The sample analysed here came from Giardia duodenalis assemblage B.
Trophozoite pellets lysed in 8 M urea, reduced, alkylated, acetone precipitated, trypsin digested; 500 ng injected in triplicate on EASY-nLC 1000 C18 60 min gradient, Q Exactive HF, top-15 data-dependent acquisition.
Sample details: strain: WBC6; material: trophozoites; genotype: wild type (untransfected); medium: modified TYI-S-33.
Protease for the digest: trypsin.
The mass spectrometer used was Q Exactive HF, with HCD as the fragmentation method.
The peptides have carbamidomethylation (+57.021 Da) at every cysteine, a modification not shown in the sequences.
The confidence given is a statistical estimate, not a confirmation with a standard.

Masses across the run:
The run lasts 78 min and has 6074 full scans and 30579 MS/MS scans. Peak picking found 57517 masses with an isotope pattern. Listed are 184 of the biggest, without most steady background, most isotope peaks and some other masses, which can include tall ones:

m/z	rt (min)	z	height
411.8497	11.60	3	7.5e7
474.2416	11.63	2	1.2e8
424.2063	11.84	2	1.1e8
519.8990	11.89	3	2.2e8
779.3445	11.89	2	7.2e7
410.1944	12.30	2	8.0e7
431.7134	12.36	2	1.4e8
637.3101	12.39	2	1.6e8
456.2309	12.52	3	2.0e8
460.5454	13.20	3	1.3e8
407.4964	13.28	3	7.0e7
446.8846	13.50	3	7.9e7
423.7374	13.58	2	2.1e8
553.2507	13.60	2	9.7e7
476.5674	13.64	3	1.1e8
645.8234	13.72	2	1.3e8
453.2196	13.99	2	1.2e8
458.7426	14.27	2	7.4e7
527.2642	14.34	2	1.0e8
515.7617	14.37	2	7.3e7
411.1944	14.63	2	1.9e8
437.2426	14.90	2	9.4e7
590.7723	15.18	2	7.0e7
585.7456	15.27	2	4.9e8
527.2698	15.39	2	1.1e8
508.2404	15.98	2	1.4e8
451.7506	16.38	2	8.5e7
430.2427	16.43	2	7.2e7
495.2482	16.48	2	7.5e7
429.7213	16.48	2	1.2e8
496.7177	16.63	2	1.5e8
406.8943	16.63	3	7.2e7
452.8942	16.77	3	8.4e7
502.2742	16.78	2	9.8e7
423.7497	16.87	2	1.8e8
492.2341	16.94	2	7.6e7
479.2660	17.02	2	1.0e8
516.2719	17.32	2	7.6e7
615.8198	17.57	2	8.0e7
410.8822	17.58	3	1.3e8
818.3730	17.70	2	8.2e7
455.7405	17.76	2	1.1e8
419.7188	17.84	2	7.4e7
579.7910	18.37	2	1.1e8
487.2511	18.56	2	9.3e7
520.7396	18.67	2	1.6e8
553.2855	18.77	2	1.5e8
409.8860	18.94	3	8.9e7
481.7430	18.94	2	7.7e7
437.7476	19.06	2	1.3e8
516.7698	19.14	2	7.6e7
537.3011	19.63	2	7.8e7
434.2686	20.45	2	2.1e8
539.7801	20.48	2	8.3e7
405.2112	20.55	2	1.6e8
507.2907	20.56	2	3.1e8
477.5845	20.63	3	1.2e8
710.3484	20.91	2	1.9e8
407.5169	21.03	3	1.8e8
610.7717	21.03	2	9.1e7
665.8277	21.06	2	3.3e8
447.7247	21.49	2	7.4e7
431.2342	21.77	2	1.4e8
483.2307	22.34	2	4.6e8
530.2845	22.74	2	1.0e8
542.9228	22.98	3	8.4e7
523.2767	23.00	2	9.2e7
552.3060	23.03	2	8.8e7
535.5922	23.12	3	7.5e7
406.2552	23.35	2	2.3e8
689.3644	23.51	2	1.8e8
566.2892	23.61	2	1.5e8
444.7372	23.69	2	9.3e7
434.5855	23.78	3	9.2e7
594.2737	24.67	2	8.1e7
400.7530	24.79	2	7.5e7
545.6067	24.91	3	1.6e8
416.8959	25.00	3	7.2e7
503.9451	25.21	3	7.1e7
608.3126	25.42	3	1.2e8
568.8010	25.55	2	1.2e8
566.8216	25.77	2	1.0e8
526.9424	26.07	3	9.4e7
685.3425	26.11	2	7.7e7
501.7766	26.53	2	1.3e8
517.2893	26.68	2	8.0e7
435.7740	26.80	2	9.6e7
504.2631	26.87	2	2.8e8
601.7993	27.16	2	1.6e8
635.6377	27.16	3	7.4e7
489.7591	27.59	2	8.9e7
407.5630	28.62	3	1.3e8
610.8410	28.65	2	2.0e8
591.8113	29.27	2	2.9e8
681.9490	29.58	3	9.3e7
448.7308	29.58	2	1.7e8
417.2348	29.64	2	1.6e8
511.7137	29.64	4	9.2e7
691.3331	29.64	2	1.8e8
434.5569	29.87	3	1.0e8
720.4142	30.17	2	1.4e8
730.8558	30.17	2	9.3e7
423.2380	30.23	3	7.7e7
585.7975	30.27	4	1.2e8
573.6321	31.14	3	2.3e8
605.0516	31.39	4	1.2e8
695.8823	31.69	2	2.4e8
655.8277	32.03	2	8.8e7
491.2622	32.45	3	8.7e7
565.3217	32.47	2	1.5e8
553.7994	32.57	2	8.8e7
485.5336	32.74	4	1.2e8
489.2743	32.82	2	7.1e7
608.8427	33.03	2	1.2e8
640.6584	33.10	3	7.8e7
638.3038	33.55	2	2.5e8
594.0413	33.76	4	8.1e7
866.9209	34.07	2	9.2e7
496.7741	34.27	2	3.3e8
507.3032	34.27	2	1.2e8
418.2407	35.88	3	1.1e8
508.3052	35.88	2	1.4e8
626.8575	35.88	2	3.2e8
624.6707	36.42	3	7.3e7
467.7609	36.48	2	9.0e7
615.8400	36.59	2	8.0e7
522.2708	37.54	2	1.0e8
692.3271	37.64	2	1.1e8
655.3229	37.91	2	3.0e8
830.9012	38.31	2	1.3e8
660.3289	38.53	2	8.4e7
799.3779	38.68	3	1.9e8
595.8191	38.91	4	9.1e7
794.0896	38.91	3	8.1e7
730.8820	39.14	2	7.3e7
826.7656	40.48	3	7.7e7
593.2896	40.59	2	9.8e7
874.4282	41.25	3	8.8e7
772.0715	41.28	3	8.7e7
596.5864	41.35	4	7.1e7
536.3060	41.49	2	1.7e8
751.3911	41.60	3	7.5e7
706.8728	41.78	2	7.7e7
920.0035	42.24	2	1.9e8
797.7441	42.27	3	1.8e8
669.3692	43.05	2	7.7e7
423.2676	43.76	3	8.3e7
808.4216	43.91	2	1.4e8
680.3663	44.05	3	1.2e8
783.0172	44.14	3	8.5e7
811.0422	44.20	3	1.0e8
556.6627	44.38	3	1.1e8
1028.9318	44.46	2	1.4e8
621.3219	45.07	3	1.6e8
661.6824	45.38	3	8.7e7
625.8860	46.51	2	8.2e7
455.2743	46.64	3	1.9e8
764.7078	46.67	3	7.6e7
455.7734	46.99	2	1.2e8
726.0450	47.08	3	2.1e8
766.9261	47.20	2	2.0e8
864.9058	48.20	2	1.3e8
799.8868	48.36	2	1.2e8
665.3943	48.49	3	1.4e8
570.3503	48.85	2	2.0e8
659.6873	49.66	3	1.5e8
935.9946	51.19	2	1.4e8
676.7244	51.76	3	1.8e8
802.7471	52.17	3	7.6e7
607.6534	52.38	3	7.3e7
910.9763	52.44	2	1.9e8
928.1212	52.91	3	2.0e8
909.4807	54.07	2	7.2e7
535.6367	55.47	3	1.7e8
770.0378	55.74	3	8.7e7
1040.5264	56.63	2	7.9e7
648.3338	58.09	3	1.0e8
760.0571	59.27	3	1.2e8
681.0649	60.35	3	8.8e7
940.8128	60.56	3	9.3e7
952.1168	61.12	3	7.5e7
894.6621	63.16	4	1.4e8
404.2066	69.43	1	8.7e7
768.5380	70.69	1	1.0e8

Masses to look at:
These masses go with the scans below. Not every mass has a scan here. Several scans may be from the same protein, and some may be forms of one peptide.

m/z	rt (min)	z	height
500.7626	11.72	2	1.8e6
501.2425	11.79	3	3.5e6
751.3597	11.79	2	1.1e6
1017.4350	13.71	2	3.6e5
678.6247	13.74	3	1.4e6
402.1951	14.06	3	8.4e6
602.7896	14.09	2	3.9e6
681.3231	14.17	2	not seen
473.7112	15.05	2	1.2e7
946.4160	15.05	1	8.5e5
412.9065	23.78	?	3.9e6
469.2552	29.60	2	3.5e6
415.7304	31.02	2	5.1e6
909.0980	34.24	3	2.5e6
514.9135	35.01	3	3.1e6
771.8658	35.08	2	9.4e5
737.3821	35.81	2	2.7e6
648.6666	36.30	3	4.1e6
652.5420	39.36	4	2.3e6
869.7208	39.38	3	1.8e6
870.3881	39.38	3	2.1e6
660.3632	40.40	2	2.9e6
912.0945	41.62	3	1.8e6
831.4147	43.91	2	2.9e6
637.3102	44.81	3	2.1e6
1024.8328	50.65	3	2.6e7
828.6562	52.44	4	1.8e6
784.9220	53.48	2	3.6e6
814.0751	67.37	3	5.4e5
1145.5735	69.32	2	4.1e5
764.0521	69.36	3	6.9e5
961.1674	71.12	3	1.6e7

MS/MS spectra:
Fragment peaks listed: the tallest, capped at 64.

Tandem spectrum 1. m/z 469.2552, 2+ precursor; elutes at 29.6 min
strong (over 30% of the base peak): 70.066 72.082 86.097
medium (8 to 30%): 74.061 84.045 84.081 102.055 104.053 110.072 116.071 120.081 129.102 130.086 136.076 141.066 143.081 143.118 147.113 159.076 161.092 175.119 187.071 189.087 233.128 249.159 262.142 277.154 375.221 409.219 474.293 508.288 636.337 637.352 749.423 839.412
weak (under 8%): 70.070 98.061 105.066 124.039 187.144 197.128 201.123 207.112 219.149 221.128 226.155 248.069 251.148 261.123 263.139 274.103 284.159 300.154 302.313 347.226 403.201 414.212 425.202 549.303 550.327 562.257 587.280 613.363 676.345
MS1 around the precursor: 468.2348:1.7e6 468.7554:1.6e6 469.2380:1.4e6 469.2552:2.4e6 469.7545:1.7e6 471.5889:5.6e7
Peptide: STISAMLSK
P(correct): 99%
Not ruled out: none in contention
Protein: Protein C21orf2 (QR46_3083, A0A132NSC3)
Assignments: 74.061 is Imm-T, 84.081 is Imm-K-NH3, 86.097 is Imm-L/I, 104.053 is Imm-M, 129.102 is y1-H2O, 130.086 is y1-NH3, 147.113 is y1, 161.092 is a2, 189.087 is b2, 284.159 is b3-H2O, 347.226 is y3, 403.201 is internal ISAM, 549.303 is y5, 636.337 is y6, 749.423 is y7

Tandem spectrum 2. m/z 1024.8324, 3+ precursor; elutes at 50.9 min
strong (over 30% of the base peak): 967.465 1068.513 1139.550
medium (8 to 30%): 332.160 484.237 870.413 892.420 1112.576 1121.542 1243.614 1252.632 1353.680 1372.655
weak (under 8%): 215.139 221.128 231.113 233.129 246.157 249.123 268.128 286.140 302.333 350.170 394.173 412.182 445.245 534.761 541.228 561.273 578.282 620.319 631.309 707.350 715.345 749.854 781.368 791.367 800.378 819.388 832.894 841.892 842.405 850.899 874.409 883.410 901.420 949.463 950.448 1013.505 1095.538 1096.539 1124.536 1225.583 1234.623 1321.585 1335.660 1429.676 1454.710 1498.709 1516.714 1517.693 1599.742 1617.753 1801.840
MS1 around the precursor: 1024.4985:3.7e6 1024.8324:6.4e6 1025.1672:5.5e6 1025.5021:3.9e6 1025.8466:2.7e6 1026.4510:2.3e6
Peptide: FTTIDALNHVMEGSTTTIATPYSCTLAR selected as M+1
P(correct): 99%
Not ruled out: none in contention
Assignments: 215.139 is internal TI, 221.128 is a2, 231.113 is b2-H2O, 246.157 is y2, 249.123 is b2, 332.160 is b3-H2O, 350.170 is b3, 445.245 is b4-H2O, 484.237 is y8 2+, 534.761 is y9 2+, 561.273 is y10-H2O 2+, 578.282 is b5, 620.319 is y5, 631.309 is b6-H2O, 707.350 is y6, 715.345 is b13 2+, 749.854 is b14-H2O 2+, 800.378 is b15-H2O 2+, 850.899 is b16-H2O 2+, 870.413 is y7, 901.420 is b17-H2O 2+, 949.463 is y8-H2O, 950.448 is y8-NH3, 967.465 is y8, 1013.505 is b9, 1068.513 is y9, 1095.538 is b10-NH3, 1096.539 is b10-NH3 isotope, 1112.576 is b10, 1121.542 is y10-H2O, 1139.550 is y10, 1234.623 is y11-H2O, 1243.614 is b11, 1252.632 is y11, 1335.660 is y12-H2O, 1353.680 is y12, 1372.655 is b12, 1429.676 is b13, 1498.709 is b14-H2O, 1516.714 is b14, 1599.742 is b15-H2O, 1617.753 is b15, 1801.840 is b17-H2O

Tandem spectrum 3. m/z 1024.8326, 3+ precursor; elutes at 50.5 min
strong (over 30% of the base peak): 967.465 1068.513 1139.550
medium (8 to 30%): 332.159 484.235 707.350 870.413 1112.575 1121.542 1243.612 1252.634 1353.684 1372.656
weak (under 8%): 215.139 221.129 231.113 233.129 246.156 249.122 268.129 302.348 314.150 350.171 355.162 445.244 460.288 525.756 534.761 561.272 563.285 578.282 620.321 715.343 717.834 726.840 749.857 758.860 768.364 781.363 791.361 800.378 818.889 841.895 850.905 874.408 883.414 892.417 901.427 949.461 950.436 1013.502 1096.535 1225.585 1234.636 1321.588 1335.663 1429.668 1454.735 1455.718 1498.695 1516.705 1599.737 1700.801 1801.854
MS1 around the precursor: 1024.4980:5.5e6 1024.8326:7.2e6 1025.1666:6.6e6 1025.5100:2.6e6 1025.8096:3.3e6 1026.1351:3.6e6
Peptide: FTTIDALNHVMEGSTTTIATPYSCTLAR selected as M+1
P(correct): 99%
Not ruled out: none in contention
Assignments: 215.139 is internal TI, 221.129 is a2, 231.113 is b2-H2O, 246.156 is y2, 249.122 is b2, 332.159 is b3-H2O, 350.171 is b3, 445.244 is b4-H2O, 460.288 is y4, 484.235 is y8 2+, 525.756 is y9-H2O 2+, 534.761 is y9 2+, 561.272 is y10-H2O 2+, 578.282 is b5, 620.321 is y5, 707.350 is y6, 715.343 is b13 2+, 749.857 is b14-H2O 2+, 758.860 is b14 2+, 800.378 is b15-H2O 2+, 850.905 is b16-H2O 2+, 870.413 is y7, 901.427 is b17-H2O 2+, 949.461 is y8-H2O, 950.436 is y8-NH3, 967.465 is y8, 1013.502 is b9, 1068.513 is y9, 1112.575 is b10, 1121.542 is y10-H2O, 1139.550 is y10, 1243.612 is b11, 1252.634 is y11, 1335.663 is y12-H2O, 1353.684 is y12, 1372.656 is b12, 1429.668 is b13, 1454.735 is y13, 1498.695 is b14-H2O, 1516.705 is b14, 1599.737 is b15-H2O, 1700.801 is b16-H2O, 1801.854 is b17-H2O

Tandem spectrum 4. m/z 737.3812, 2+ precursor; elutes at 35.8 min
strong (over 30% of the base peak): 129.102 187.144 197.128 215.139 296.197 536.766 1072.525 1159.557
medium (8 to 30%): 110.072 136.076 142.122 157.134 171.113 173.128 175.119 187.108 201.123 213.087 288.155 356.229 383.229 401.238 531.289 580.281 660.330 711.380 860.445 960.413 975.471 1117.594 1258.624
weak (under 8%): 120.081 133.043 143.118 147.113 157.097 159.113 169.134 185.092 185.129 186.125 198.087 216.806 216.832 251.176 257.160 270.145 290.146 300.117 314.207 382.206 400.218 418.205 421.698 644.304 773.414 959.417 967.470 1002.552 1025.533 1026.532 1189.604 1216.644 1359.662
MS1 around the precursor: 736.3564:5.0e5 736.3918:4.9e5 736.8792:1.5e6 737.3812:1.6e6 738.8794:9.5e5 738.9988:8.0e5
Peptide: ITVSPDSLELQDR selected as M+1
P(correct): 99%
Not ruled out: none in contention
Assignments: 157.097 is internal SP-CO, 159.113 is internal VS-CO, 173.128 is internal TV-CO, 175.119 is y1, 185.092 is internal SP, 187.108 is internal VS, 187.144 is a2, 197.128 is b2-H2O, 201.123 is internal TV, 213.087 is internal PD, 215.139 is b2, 270.145 is internal TVS-H2O, 288.155 is internal TVS, 290.146 is y2, 296.197 is b3-H2O, 300.117 is internal SPD, 314.207 is b3, 383.229 is b4-H2O, 401.238 is b4, 418.205 is y3, 531.289 is y4, 536.766 is y9 2+, 580.281 is y10 2+, 660.330 is y5, 773.414 is y6, 860.445 is y7, 975.471 is y8, 1072.525 is y9, 1159.557 is y10, 1258.624 is y11, 1359.662 is y12

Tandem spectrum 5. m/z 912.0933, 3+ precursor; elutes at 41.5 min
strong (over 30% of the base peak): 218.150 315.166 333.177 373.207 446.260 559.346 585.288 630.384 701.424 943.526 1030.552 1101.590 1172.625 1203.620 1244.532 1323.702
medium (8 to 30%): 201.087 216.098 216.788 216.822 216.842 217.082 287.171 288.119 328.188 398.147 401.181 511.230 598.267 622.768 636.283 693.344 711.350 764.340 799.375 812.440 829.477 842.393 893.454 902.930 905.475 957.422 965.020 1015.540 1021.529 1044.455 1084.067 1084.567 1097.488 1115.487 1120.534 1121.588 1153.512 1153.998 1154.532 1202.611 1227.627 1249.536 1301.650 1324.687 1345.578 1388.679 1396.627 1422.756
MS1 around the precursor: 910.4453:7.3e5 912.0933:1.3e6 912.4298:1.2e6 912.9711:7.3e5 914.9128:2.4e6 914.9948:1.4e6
Peptide: MEHLSIMDSAETSEAASNQAALLDAK selected as M+1
P(correct): 99%
Not ruled out: none in contention
Assignments: 201.087 is internal AE, 217.082 is internal SE, 218.150 is y2, 288.119 is internal SAE, 315.166 is y3-H2O, 333.177 is y3, 398.147 is b3, 401.181 is internal ASNQ, 446.260 is y4, 511.230 is b4, 559.346 is y5, 598.267 is b5, 622.768 is b11 2+, 630.384 is y6, 693.344 is b6-H2O, 701.424 is y7, 711.350 is b6, 812.440 is y8-NH3, 829.477 is y8, 842.393 is b7, 943.526 is y9, 957.422 is b8, 1030.552 is y10, 1044.455 is b9, 1084.567 is y11-NH3, 1097.488 is b10-H2O, 1101.590 is y11, 1115.487 is b10, 1172.625 is y12, 1244.532 is b11, 1345.578 is b12

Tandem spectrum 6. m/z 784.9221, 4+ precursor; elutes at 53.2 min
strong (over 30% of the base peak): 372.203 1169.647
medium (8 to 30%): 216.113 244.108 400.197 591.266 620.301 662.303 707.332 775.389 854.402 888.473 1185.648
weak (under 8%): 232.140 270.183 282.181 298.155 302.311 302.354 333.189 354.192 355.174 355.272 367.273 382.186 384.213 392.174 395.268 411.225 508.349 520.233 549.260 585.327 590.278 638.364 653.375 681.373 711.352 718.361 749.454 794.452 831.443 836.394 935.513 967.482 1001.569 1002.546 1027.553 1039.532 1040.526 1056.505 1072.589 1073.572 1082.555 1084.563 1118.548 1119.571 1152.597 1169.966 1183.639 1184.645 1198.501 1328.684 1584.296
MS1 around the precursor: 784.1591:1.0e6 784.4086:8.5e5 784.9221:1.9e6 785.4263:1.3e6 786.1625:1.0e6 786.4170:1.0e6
Peptide: not identified

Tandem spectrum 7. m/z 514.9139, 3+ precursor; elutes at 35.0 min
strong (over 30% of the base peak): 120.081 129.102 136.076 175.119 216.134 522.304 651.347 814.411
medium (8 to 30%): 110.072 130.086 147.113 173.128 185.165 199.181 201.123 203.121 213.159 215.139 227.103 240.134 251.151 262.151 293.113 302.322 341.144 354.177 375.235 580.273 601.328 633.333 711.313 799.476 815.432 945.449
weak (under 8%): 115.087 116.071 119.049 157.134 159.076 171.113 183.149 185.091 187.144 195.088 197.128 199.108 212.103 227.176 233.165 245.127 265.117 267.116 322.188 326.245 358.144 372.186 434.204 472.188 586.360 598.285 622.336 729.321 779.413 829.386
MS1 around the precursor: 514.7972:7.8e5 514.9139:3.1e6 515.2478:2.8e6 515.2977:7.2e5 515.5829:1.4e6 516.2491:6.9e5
Peptide: EKNPEMYEFLSR
P(correct): 99%
Not ruled out: none in contention
Assignments: 120.081 is Imm-F, 136.076 is Imm-Y, 173.128 is internal LS-CO, 175.119 is y1, 199.108 is internal PE-CO, 201.123 is internal LS, 212.103 is internal NP, 227.103 is internal PE, 240.134 is b2-H2O, 245.127 is y2-NH3, 262.151 is y2, 265.117 is internal YE-CO, 293.113 is internal YE, 341.144 is internal NPE, 354.177 is b3-H2O, 358.144 is internal PEM, 372.186 is b3, 375.235 is y3, 472.188 is internal NPEM, 522.304 is y4, 580.273 is b5-H2O, 598.285 is b5, 633.333 is y5-H2O, 651.347 is y5, 711.313 is b6-H2O, 729.321 is b6, 814.411 is y6, 945.449 is y7

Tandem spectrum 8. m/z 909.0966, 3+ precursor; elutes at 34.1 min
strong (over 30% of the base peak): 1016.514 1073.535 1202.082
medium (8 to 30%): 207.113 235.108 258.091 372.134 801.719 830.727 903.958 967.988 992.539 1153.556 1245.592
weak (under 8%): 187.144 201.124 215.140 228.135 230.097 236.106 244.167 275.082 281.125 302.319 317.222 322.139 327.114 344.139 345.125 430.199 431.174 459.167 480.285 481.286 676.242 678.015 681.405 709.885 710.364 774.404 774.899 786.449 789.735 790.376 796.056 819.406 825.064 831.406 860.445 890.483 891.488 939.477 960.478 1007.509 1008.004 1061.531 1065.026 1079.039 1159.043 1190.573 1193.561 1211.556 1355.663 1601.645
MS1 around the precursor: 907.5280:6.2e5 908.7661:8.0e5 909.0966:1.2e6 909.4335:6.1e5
Peptide: SFSPCNPGASATEQANRYPSNSILR selected as M+1
P(correct): 99%
Not ruled out: none in contention
Assignments: 201.124 is internal SI, 207.113 is a2, 230.097 is internal PC-CO, 235.108 is b2, 258.091 is internal PC, 275.082 is internal CN, 322.139 is b3, 327.114 is internal SPC-H2O, 345.125 is internal SPC, 372.134 is internal PCN, 459.167 is internal SPCN, 676.242 is b6-NH3, 709.885 is y12 2+, 774.404 is y13 2+, 786.449 is y7, 801.719 is y22 3+, 830.727 is y23 3+, 860.445 is y15 2+, 903.958 is y16 2+, 939.477 is y17 2+, 967.988 is y18 2+, 1007.509 is y19-H2O 2+, 1008.004 is y19-NH3 2+, 1016.514 is y19 2+, 1065.026 is y20-NH3 2+, 1073.535 is y20 2+, 1153.556 is y21 2+, 1193.561 is y22-NH3 2+, 1202.082 is y22 2+, 1245.592 is y23 2+

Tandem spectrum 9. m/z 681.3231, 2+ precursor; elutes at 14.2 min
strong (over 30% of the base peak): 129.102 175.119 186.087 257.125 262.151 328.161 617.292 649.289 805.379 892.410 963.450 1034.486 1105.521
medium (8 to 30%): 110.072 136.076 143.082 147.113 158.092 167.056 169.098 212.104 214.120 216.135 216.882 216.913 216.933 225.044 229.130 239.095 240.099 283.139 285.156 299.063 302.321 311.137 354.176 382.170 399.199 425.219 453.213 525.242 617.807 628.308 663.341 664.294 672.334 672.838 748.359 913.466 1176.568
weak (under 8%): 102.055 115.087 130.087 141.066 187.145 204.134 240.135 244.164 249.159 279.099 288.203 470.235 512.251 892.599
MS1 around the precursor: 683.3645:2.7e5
Peptide: NAAAAASGVGTNDSR
P(correct): 99%
Not ruled out: none in contention
Assignments: 115.087 is internal AA-CO, 143.082 is internal AA, 158.092 is a2, 175.119 is y1, 186.087 is b2, 214.120 is internal AAA, 229.130 is a3, 240.099 is b3-NH3, 257.125 is b3, 262.151 is y2, 285.156 is internal AAAA, 311.137 is b4-NH3, 328.161 is b4, 382.170 is b5-NH3, 399.199 is b5, 453.213 is b6-NH3, 470.235 is b6, 649.289 is y6, 748.359 is y7, 805.379 is y8, 892.410 is y9, 963.450 is y10, 1034.486 is y11, 1105.521 is y12, 1176.568 is y13

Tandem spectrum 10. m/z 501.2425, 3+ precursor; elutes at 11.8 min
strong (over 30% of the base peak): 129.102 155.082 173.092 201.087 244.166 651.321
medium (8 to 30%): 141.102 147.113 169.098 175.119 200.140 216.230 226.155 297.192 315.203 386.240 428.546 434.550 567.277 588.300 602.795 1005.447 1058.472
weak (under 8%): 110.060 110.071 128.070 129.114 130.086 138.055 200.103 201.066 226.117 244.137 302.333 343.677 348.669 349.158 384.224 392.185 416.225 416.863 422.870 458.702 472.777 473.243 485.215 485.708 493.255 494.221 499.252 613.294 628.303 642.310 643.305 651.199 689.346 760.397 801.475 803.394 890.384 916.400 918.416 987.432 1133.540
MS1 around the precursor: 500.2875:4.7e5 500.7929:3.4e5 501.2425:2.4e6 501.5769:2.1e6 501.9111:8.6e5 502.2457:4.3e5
Peptide: AEPAKSDNTSDAAPK
P(correct): 99%
Not ruled out: none in contention
Assignments: 129.102 is y1-H2O, 130.086 is y1-NH3, 141.102 is internal PA-CO, 147.113 is y1, 169.098 is internal PA, 173.092 is a2, 200.140 is internal AK, 201.087 is b2, 226.155 is y2-H2O, 244.166 is y2, 297.192 is y3-H2O, 315.203 is y3, 384.224 is internal PAKS, 386.240 is y4, 434.550 is y13 3+, 494.221 is y10-H2O 2+, 499.252 is internal PAKSD, 567.277 is y11 2+, 588.300 is y6, 602.795 is y12 2+, 613.294 is internal PAKSDN, 642.310 is y13-H2O 2+, 651.321 is y13 2+, 689.346 is y7, 803.394 is y8, 918.416 is y9, 987.432 is y10-H2O, 1005.447 is y10, 1133.540 is y11

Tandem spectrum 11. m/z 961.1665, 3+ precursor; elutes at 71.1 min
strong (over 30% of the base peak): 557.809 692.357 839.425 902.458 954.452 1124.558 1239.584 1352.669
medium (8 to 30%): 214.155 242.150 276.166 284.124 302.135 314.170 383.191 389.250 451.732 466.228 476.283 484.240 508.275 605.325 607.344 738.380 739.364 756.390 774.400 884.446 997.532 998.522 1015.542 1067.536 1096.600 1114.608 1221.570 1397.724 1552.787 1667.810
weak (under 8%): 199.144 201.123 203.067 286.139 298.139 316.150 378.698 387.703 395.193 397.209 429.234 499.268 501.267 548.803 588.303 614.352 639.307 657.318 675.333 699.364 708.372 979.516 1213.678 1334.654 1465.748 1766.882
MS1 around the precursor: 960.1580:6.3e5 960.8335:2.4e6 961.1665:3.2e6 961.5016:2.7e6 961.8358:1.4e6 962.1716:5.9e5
Peptide: QLSTASSVQIVVDSLIDGIDFSESLTR selected as M+1
P(correct): 99%
Not ruled out: none in contention
Assignments: 199.144 is internal VV, 201.123 is internal LS, 203.067 is internal DS, 214.155 is a2, 242.150 is b2, 276.166 is y2, 284.124 is internal VDS-H2O, 286.139 is internal IDG, 298.139 is internal DSL-H2O, 302.135 is internal VDS, 314.170 is internal VVD, 316.150 is internal DSL, 389.250 is y3, 429.234 is internal DSLI, 476.283 is y4, 484.240 is b5-NH3, 501.267 is b5, 588.303 is b6, 605.325 is y5, 657.318 is b7-H2O, 675.333 is b7, 692.357 is y6, 756.390 is b8-H2O, 774.400 is b8, 839.425 is y7, 884.446 is b9-H2O, 902.458 is b9, 954.452 is y8, 997.532 is b10-H2O, 998.522 is b10-NH3, 1015.542 is b10, 1067.536 is y9, 1096.600 is b11-H2O, 1114.608 is b11, 1124.558 is y10, 1213.678 is b12, 1221.570 is y11-H2O, 1239.584 is y11, 1334.654 is y12-H2O, 1352.669 is y12, 1397.724 is b14-H2O, 1465.748 is y13, 1552.787 is y14, 1667.810 is y15, 1766.882 is y16

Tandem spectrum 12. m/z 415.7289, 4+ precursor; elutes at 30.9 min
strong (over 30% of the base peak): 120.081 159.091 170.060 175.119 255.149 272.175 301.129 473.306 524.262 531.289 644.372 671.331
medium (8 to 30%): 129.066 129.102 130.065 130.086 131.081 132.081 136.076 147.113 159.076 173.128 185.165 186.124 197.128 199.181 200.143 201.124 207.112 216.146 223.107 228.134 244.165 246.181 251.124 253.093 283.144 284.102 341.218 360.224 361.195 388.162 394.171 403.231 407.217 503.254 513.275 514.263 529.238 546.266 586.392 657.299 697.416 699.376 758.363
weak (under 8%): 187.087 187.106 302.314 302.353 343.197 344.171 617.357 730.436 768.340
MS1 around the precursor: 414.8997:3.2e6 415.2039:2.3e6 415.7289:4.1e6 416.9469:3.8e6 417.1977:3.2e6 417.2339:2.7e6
Peptide: no confident match

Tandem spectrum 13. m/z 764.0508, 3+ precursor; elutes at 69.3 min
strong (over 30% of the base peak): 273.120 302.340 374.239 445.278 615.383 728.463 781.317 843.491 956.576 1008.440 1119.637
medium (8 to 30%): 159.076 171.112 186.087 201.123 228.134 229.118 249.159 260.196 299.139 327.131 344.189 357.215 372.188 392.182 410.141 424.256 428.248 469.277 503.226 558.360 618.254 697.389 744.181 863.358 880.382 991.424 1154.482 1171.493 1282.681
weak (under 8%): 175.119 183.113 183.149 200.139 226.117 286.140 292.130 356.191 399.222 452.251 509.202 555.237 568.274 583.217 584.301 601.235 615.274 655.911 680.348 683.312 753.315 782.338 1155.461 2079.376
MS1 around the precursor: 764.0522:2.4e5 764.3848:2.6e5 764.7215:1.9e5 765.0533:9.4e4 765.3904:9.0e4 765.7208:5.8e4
Peptide: TGNVMDYVQYYLDLGLANIK
P(correct): 99%
Not ruled out: none in contention
Assignments: 159.076 is b2, 171.112 is internal LG, 186.087 is internal AN, 200.139 is internal VQ-CO, 201.123 is internal LD-CO, 228.134 is internal VQ, 229.118 is internal LD, 260.196 is y2, 273.120 is b3, 286.140 is internal DLG, 292.130 is internal QY, 299.139 is internal YY-CO, 327.131 is internal YY, 344.189 is a4, 356.191 is internal GLAN, 357.215 is y3-NH3, 372.188 is b4, 374.239 is y3, 392.182 is internal YLD, 399.222 is internal LDLG, 428.248 is y4-NH3, 445.278 is y4, 503.226 is b5, 509.202 is internal VMDY, 558.360 is y5, 568.274 is internal QYYL, 601.235 is b6-NH3, 615.383 is y6, 618.254 is b6, 728.463 is y7, 781.317 is b7, 843.491 is y8, 863.358 is b8-NH3, 880.382 is b8, 956.576 is y9, 991.424 is b9-NH3, 1008.440 is b9, 1119.637 is y10, 1154.482 is b10-NH3, 1171.493 is b10, 1282.681 is y11

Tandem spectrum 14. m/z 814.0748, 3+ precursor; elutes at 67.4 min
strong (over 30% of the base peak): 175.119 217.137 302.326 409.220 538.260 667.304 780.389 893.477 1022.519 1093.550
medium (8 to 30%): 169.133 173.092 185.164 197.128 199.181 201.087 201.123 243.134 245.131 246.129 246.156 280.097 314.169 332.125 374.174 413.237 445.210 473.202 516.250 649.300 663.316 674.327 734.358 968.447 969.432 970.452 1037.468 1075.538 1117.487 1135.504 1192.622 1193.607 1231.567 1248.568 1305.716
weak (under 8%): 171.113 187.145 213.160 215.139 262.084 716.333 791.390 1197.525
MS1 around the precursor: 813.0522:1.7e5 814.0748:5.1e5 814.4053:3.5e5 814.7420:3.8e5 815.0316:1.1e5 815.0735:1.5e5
Peptide: LMEAAFAGNTELVAELLEEYAR
P(correct): 99%
Not ruled out: none in contention
Assignments: 171.113 is internal VA, 173.092 is internal EA-CO, 175.119 is y1, 185.164 is internal LV-CO, 201.087 is internal EA, 213.160 is internal LV, 215.139 is internal EL-CO, 217.137 is a2, 243.134 is internal EL, 245.131 is b2, 246.156 is y2, 314.169 is internal AEL, 332.125 is internal MEA, 374.174 is b3, 409.220 is y3, 413.237 is internal ELVA, 445.210 is b4, 516.250 is b5, 538.260 is y4, 649.300 is y5-H2O, 663.316 is b6, 667.304 is y5, 716.333 is b7-H2O, 734.358 is b7, 780.389 is y6, 893.477 is y7, 1022.519 is y8, 1075.538 is y9-H2O, 1093.550 is y9, 1117.487 is b11-H2O, 1135.504 is b11, 1192.622 is y10, 1231.567 is b12-NH3, 1305.716 is y11

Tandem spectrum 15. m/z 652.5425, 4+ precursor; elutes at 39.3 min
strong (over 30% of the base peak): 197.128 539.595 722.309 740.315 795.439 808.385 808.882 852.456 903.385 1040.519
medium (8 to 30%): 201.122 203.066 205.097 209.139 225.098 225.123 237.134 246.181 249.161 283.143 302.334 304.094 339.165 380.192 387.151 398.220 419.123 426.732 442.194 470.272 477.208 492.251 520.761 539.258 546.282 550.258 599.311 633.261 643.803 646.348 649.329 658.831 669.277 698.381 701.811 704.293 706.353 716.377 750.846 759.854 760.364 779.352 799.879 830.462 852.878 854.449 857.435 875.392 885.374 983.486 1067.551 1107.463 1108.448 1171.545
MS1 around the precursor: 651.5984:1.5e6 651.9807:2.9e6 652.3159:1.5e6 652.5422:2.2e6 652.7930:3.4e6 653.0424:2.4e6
Peptide: ELHDSSAYFGVDDMGMGPVESHVK
P(correct): 99%
Not ruled out: none in contention
Assignments: 197.128 is internal PV, 203.066 is internal DS, 205.097 is internal FG, 209.139 is internal HV-CO, 225.098 is internal SH, 225.123 is b2-H2O, 237.134 is internal HV, 246.181 is y2, 304.094 is internal DMG, 380.192 is b3, 387.151 is internal GVDD, 398.220 is y7 2+, 419.123 is internal DDMG, 426.732 is y8 2+, 470.272 is y4, 477.208 is b4-H2O, 492.251 is y9 2+, 520.761 is y10 2+, 550.258 is internal PVESH, 599.311 is y5, 643.803 is y12 2+, 649.329 is internal PVESHV, 669.277 is b6, 698.381 is y6, 722.309 is b7-H2O, 740.315 is b7, 750.846 is y14 2+, 779.352 is y15 2+, 795.439 is y7, 852.456 is y8, 852.878 is y16 2+, 875.392 is a8, 885.374 is b8-H2O, 903.385 is b8, 983.486 is y9, 1040.519 is y10, 1107.463 is b10, 1171.545 is y11

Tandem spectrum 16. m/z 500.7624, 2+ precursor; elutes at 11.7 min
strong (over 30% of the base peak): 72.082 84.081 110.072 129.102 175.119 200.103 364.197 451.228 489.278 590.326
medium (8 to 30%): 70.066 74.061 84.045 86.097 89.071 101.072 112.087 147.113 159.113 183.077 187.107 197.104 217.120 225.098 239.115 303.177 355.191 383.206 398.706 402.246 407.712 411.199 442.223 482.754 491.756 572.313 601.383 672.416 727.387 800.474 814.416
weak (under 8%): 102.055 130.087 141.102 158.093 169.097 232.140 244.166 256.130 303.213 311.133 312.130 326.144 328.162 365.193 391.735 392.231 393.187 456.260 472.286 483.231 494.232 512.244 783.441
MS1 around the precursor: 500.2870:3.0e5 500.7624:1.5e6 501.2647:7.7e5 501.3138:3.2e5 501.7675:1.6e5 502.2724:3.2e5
Peptide: VSSHTSVAGR
P(correct): 99%
Not ruled out: none in contention
Assignments: 72.082 is Imm-V, 74.061 is Imm-T, 110.072 is Imm-H, 112.087 is Imm-R-NH3, 158.093 is y1-NH3, 159.113 is a2, 169.097 is b2-H2O, 175.119 is y1, 187.107 is b2, 197.104 is internal SH-CO, 225.098 is internal SH, 232.140 is y2, 239.115 is internal HT, 256.130 is b3-H2O, 303.177 is y3, 312.130 is internal SSH, 326.144 is internal SHT, 355.191 is y7-H2O 2+, 364.197 is y7 2+, 383.206 is a4, 393.187 is b4-H2O, 398.706 is y8-H2O 2+, 402.246 is y4, 407.712 is y8 2+, 411.199 is b4, 442.223 is y9-H2O 2+, 451.228 is y9 2+, 489.278 is y5, 491.756 is precursor-H2O 2+, 494.232 is b5-H2O, 512.244 is b5, 572.313 is y6-H2O, 590.326 is y6, 727.387 is y7, 814.416 is y8

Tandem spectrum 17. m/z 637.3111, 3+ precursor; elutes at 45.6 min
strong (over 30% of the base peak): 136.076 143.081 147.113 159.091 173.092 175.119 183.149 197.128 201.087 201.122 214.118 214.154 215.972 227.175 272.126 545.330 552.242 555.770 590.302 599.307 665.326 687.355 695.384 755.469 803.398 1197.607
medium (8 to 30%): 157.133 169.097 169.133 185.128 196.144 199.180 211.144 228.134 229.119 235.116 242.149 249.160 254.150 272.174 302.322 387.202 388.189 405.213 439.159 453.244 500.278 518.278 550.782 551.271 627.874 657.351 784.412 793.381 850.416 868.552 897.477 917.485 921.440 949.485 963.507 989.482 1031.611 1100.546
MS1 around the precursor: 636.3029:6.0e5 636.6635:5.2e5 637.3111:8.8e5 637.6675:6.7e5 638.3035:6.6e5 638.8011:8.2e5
Peptide: DAHDLLQQWGLDHSFK
P(correct): 99%
Not ruled out: none in contention
Assignments: 147.113 is y1, 159.091 is Imm-W, 388.189 is b7-H2O 2+, 439.159 is b4, 518.278 is y4, 552.242 is b5, 665.326 is b6, 793.381 is b7, 803.398 is y7, 921.440 is b8, 989.482 is y8
Likely interfering peptide: LLVVYPWTQR (2+, m/z 637.87): 175.119 is y1, 227.175 is b2, 590.302 is y4, 687.355 is y5, 850.416 is y6, 949.485 is y7

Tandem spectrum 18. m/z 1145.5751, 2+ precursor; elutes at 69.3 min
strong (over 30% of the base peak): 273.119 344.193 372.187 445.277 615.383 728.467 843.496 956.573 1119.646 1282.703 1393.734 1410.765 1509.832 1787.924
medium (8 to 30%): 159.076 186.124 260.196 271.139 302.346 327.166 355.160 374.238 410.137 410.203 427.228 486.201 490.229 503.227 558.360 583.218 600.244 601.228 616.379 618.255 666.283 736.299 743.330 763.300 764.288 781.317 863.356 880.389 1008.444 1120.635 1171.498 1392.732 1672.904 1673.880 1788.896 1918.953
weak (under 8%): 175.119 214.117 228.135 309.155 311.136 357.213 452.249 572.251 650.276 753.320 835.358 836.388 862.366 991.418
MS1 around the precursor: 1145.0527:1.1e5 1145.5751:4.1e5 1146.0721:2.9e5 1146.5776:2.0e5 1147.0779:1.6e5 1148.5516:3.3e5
The same neutral mass as scan 13, in a different charge state and at about the same time. Recurring here: that scan's y4, y5, y6, y7, y8, y9, y10 and y11.
Peptide: TGNVMDYVQYYLDLGLANIK
P(correct): 99%
Not ruled out: none in contention
Assignments: 159.076 is b2, 186.124 is internal NV-CO, 214.117 is internal NV, 228.135 is internal VQ, 260.196 is y2, 271.139 is internal GNV, 273.119 is b3, 344.193 is a4, 355.160 is b4-NH3, 357.213 is y3-NH3, 372.187 is b4, 374.238 is y3, 410.137 is internal MDY, 445.277 is y4, 486.201 is b5-NH3, 503.227 is b5, 558.360 is y5, 600.244 is b6-H2O, 601.228 is b6-NH3, 615.383 is y6, 618.255 is b6, 728.467 is y7, 753.320 is a7, 763.300 is b7-H2O, 764.288 is b7-NH3, 781.317 is b7, 843.496 is y8, 862.366 is b8-H2O, 863.356 is b8-NH3, 880.389 is b8, 956.573 is y9, 991.418 is b9-NH3, 1008.444 is b9, 1119.646 is y10, 1171.498 is b10, 1282.703 is y11, 1392.732 is y12-H2O, 1393.734 is y12-NH3, 1410.765 is y12, 1509.832 is y13, 1672.904 is y14, 1787.924 is y15, 1918.953 is y16

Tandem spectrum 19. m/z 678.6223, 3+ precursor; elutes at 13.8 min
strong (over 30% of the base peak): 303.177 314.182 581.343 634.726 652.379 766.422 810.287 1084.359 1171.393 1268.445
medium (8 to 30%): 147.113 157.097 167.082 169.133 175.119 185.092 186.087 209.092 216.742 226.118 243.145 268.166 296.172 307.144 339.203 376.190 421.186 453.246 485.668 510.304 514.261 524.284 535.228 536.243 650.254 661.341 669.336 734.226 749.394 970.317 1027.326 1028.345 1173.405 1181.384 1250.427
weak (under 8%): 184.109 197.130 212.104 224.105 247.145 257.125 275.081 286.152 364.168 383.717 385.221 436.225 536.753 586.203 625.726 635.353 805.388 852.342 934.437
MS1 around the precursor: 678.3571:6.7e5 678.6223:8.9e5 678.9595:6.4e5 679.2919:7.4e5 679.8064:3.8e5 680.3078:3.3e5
Peptide: NKAPVAANPSGGCCDNGGCK
P(correct): 99%
Not ruled out: none in contention
Assignments: 147.113 is y1, 157.097 is internal PS-CO, 167.082 is internal PS-H2O, 169.133 is internal PV-CO, 184.109 is internal NP-CO, 185.092 is internal PS, 186.087 is internal AN, 197.130 is internal PV, 212.104 is internal NP, 226.118 is b2-NH3, 243.145 is b2, 247.145 is b5-NH3 2+, 257.125 is internal AAN, 268.166 is internal APV, 275.081 is internal GGC, 296.172 is b3-H2O, 307.144 is y2, 314.182 is b3, 339.203 is internal APVA, 364.168 is y3, 383.717 is b8 2+, 421.186 is y4, 453.246 is internal PVAAN, 485.668 is y8 2+, 510.304 is b5, 535.228 is y5, 581.343 is b6, 586.203 is y11 2+, 625.726 is y12-H2O 2+, 634.726 is y12 2+, 635.353 is b7-NH3, 650.254 is y6, 652.379 is b7, 749.394 is b8-NH3, 766.422 is b8, 810.287 is y7, 970.317 is y8, 1084.359 is y10, 1171.393 is y11, 1250.427 is y12-H2O, 1268.445 is y12

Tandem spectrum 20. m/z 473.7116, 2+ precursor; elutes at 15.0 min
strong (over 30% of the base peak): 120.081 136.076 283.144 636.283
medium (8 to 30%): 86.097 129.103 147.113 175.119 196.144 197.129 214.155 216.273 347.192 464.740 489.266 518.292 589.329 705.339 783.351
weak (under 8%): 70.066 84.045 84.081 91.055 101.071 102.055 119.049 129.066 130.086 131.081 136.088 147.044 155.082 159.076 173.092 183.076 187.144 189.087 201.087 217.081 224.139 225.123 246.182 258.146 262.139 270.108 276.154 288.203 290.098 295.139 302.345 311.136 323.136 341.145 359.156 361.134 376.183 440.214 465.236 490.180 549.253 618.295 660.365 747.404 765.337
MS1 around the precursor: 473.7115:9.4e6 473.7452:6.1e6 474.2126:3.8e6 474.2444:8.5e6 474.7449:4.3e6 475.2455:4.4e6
Peptide: YFSSDAEK
P(correct): 99%
Not ruled out: none in contention
Assignments: 84.045 is Imm-E-H2O, 84.081 is Imm-K-NH3, 102.055 is Imm-E, 120.081 is Imm-F, 129.103 is y1-H2O, 130.086 is y1-NH3, 136.076 is Imm-Y, 147.113 is y1, 173.092 is internal AE-CO, 183.076 is internal AE-H2O, 201.087 is internal AE, 258.146 is y2-H2O, 276.154 is y2, 283.144 is a2, 290.098 is internal SSD, 311.136 is b2, 347.192 is y3, 361.134 is internal SSDA, 549.253 is y5, 636.283 is y6, 765.337 is y7-H2O, 783.351 is y7

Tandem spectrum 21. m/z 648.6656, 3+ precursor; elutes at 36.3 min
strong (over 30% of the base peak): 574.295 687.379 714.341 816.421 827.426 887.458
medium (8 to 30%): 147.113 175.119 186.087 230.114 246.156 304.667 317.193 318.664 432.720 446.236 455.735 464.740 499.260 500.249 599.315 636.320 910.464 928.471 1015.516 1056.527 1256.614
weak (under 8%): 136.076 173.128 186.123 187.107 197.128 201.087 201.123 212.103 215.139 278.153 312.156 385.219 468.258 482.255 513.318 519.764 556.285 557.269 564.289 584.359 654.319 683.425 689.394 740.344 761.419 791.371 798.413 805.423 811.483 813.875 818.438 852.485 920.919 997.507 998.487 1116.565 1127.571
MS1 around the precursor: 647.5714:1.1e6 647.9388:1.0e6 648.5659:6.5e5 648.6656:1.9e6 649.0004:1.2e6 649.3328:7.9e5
Peptide: RLDDVDITQAEIQEAAR selected as M+1
P(correct): 99%
Not ruled out: none in contention
Protein: Protein C21orf2 (QR46_3083, A0A132NSC3)
Assignments: 175.119 is y1, 197.128 is internal IT-H2O, 201.087 is internal AE, 212.103 is internal TQ-H2O, 215.139 is internal IT, 230.114 is internal TQ, 246.156 is y2, 317.193 is y3, 385.219 is b3, 446.236 is y4, 455.735 is b8-H2O 2+, 464.740 is b8 2+, 499.260 is y9-H2O 2+, 500.249 is b4, 519.764 is b9-H2O 2+, 556.285 is y5-H2O, 557.269 is y5-NH3, 564.289 is b10 2+, 574.295 is y5, 599.315 is b5, 687.379 is y6, 714.341 is b6, 798.413 is y7-H2O, 816.421 is y7, 827.426 is b7, 887.458 is y8, 910.464 is b8-H2O, 928.471 is b8, 997.507 is y9-H2O, 998.487 is y9-NH3, 1015.516 is y9, 1056.527 is b9, 1116.565 is y10, 1127.571 is b10, 1256.614 is b11

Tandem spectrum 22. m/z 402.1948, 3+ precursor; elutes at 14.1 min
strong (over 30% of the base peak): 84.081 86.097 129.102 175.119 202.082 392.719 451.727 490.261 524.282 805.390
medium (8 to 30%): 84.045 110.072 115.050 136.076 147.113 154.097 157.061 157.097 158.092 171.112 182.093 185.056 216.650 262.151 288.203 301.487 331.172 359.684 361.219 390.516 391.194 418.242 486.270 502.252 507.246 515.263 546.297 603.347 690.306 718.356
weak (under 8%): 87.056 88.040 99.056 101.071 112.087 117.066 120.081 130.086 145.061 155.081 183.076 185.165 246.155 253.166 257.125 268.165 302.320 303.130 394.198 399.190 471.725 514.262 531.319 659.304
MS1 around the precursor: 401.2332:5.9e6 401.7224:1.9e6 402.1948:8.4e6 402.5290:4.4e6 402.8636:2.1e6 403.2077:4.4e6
Peptide: SNTPSGHYSVR
P(correct): 99%
Not ruled out: none in contention
Assignments: 87.056 is Imm-N, 110.072 is Imm-H, 112.087 is Imm-R-NH3, 136.076 is Imm-Y, 158.092 is y1-NH3, 175.119 is y1, 185.056 is b2-NH3, 202.082 is b2, 301.487 is y8 3+, 303.130 is b3, 331.172 is y5 2+, 359.684 is y6 2+, 361.219 is y3, 394.198 is y7-H2O 2+, 451.727 is y8 2+, 502.252 is y9 2+, 524.282 is y4, 718.356 is y6, 805.390 is y7

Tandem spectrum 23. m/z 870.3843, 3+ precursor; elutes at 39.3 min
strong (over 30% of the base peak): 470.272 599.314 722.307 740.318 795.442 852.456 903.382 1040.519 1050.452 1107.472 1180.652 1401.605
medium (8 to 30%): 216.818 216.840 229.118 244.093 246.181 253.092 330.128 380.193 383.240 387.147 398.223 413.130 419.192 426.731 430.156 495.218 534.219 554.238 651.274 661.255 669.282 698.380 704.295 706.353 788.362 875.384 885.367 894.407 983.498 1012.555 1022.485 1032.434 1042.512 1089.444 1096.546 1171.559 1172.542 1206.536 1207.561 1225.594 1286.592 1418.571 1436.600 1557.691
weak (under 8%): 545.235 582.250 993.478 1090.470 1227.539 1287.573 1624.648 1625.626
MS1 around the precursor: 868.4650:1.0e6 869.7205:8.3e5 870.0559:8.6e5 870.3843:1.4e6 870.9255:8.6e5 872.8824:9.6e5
Peptide: ELHDSSAYFGVDDMGMGPVESHVK selected as M+2
P(correct): 90%
Not ruled out: none in contention
Assignments: 229.118 is internal VE, 246.181 is y2, 253.092 is internal HD, 330.128 is internal VDD, 380.193 is b3, 383.240 is y3, 387.147 is internal GVDD, 398.223 is y7 2+, 419.192 is internal FGVD, 426.731 is y8 2+, 470.272 is y4, 495.218 is b4, 545.235 is b10-H2O 2+, 554.238 is b10 2+, 582.250 is b5, 599.314 is y5, 651.274 is b6-H2O, 669.282 is b6, 698.380 is y6, 722.307 is b7-H2O, 740.318 is b7, 795.442 is y7, 852.456 is y8, 875.384 is a8, 885.367 is b8-H2O, 903.382 is b8, 983.498 is y9, 1032.434 is b9-H2O, 1040.519 is y10, 1050.452 is b9, 1107.472 is b10, 1171.559 is y11, 1206.536 is b11, 1286.592 is y12, 1401.605 is y13, 1418.571 is b13-H2O, 1436.600 is b13, 1557.691 is y15, 1624.648 is b15

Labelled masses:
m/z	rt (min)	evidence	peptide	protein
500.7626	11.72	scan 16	VSSHTSVAGR	-
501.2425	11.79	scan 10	AEPAKSDNTSDAAPK	-
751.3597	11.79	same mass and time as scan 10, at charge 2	AEPAKSDNTSDAAPK	-
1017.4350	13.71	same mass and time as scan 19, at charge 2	NKAPVAANPSGGCCDNGGCK	-
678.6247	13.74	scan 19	NKAPVAANPSGGCCDNGGCK	-
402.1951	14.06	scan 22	SNTPSGHYSVR	-
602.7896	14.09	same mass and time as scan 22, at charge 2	SNTPSGHYSVR	-
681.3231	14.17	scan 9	NAAAAASGVGTNDSR	-
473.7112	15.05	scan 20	YFSSDAEK	-
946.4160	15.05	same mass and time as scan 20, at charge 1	YFSSDAEK	-
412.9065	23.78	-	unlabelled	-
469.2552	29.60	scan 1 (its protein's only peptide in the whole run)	STISAMLSK	Protein C21orf2 (A0A132NSC3) (rests on one peptide)
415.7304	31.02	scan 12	unlabelled	-
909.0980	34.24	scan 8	SFSPCNPGASATEQANRYPSNSILR selected as M+1	-
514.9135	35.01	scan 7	EKNPEMYEFLSR	-
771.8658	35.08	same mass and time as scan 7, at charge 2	EKNPEMYEFLSR	-
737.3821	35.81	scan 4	ITVSPDSLELQDR selected as M+1	-
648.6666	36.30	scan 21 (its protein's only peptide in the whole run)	RLDDVDITQAEIQEAAR selected as M+1	Protein C21orf2 (A0A132NSC3) (rests on one peptide)
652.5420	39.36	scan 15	ELHDSSAYFGVDDMGMGPVESHVK	-
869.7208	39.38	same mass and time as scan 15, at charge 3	ELHDSSAYFGVDDMGMGPVESHVK	-
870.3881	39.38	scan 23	ELHDSSAYFGVDDMGMGPVESHVK selected as M+2	-
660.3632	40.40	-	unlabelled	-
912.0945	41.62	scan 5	MEHLSIMDSAETSEAASNQAALLDAK selected as M+1	-
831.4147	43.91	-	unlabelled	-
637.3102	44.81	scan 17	DAHDLLQQWGLDHSFK	-
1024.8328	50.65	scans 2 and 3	FTTIDALNHVMEGSTTTIATPYSCTLAR selected as M+1	-
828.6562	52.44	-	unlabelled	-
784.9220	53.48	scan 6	unlabelled	-
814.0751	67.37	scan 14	LMEAAFAGNTELVAELLEEYAR	-
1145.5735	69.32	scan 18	TGNVMDYVQYYLDLGLANIK	-
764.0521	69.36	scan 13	TGNVMDYVQYYLDLGLANIK	-
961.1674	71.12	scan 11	QLSTASSVQIVVDSLIDGIDFSESLTR selected as M+1	-

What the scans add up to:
- Scans 1 and 21: 2 peptides of Protein C21orf2 (QR46_3083, A0A132NSC3). These scans cover residues 119-135 and 246-254 of its 255 residues.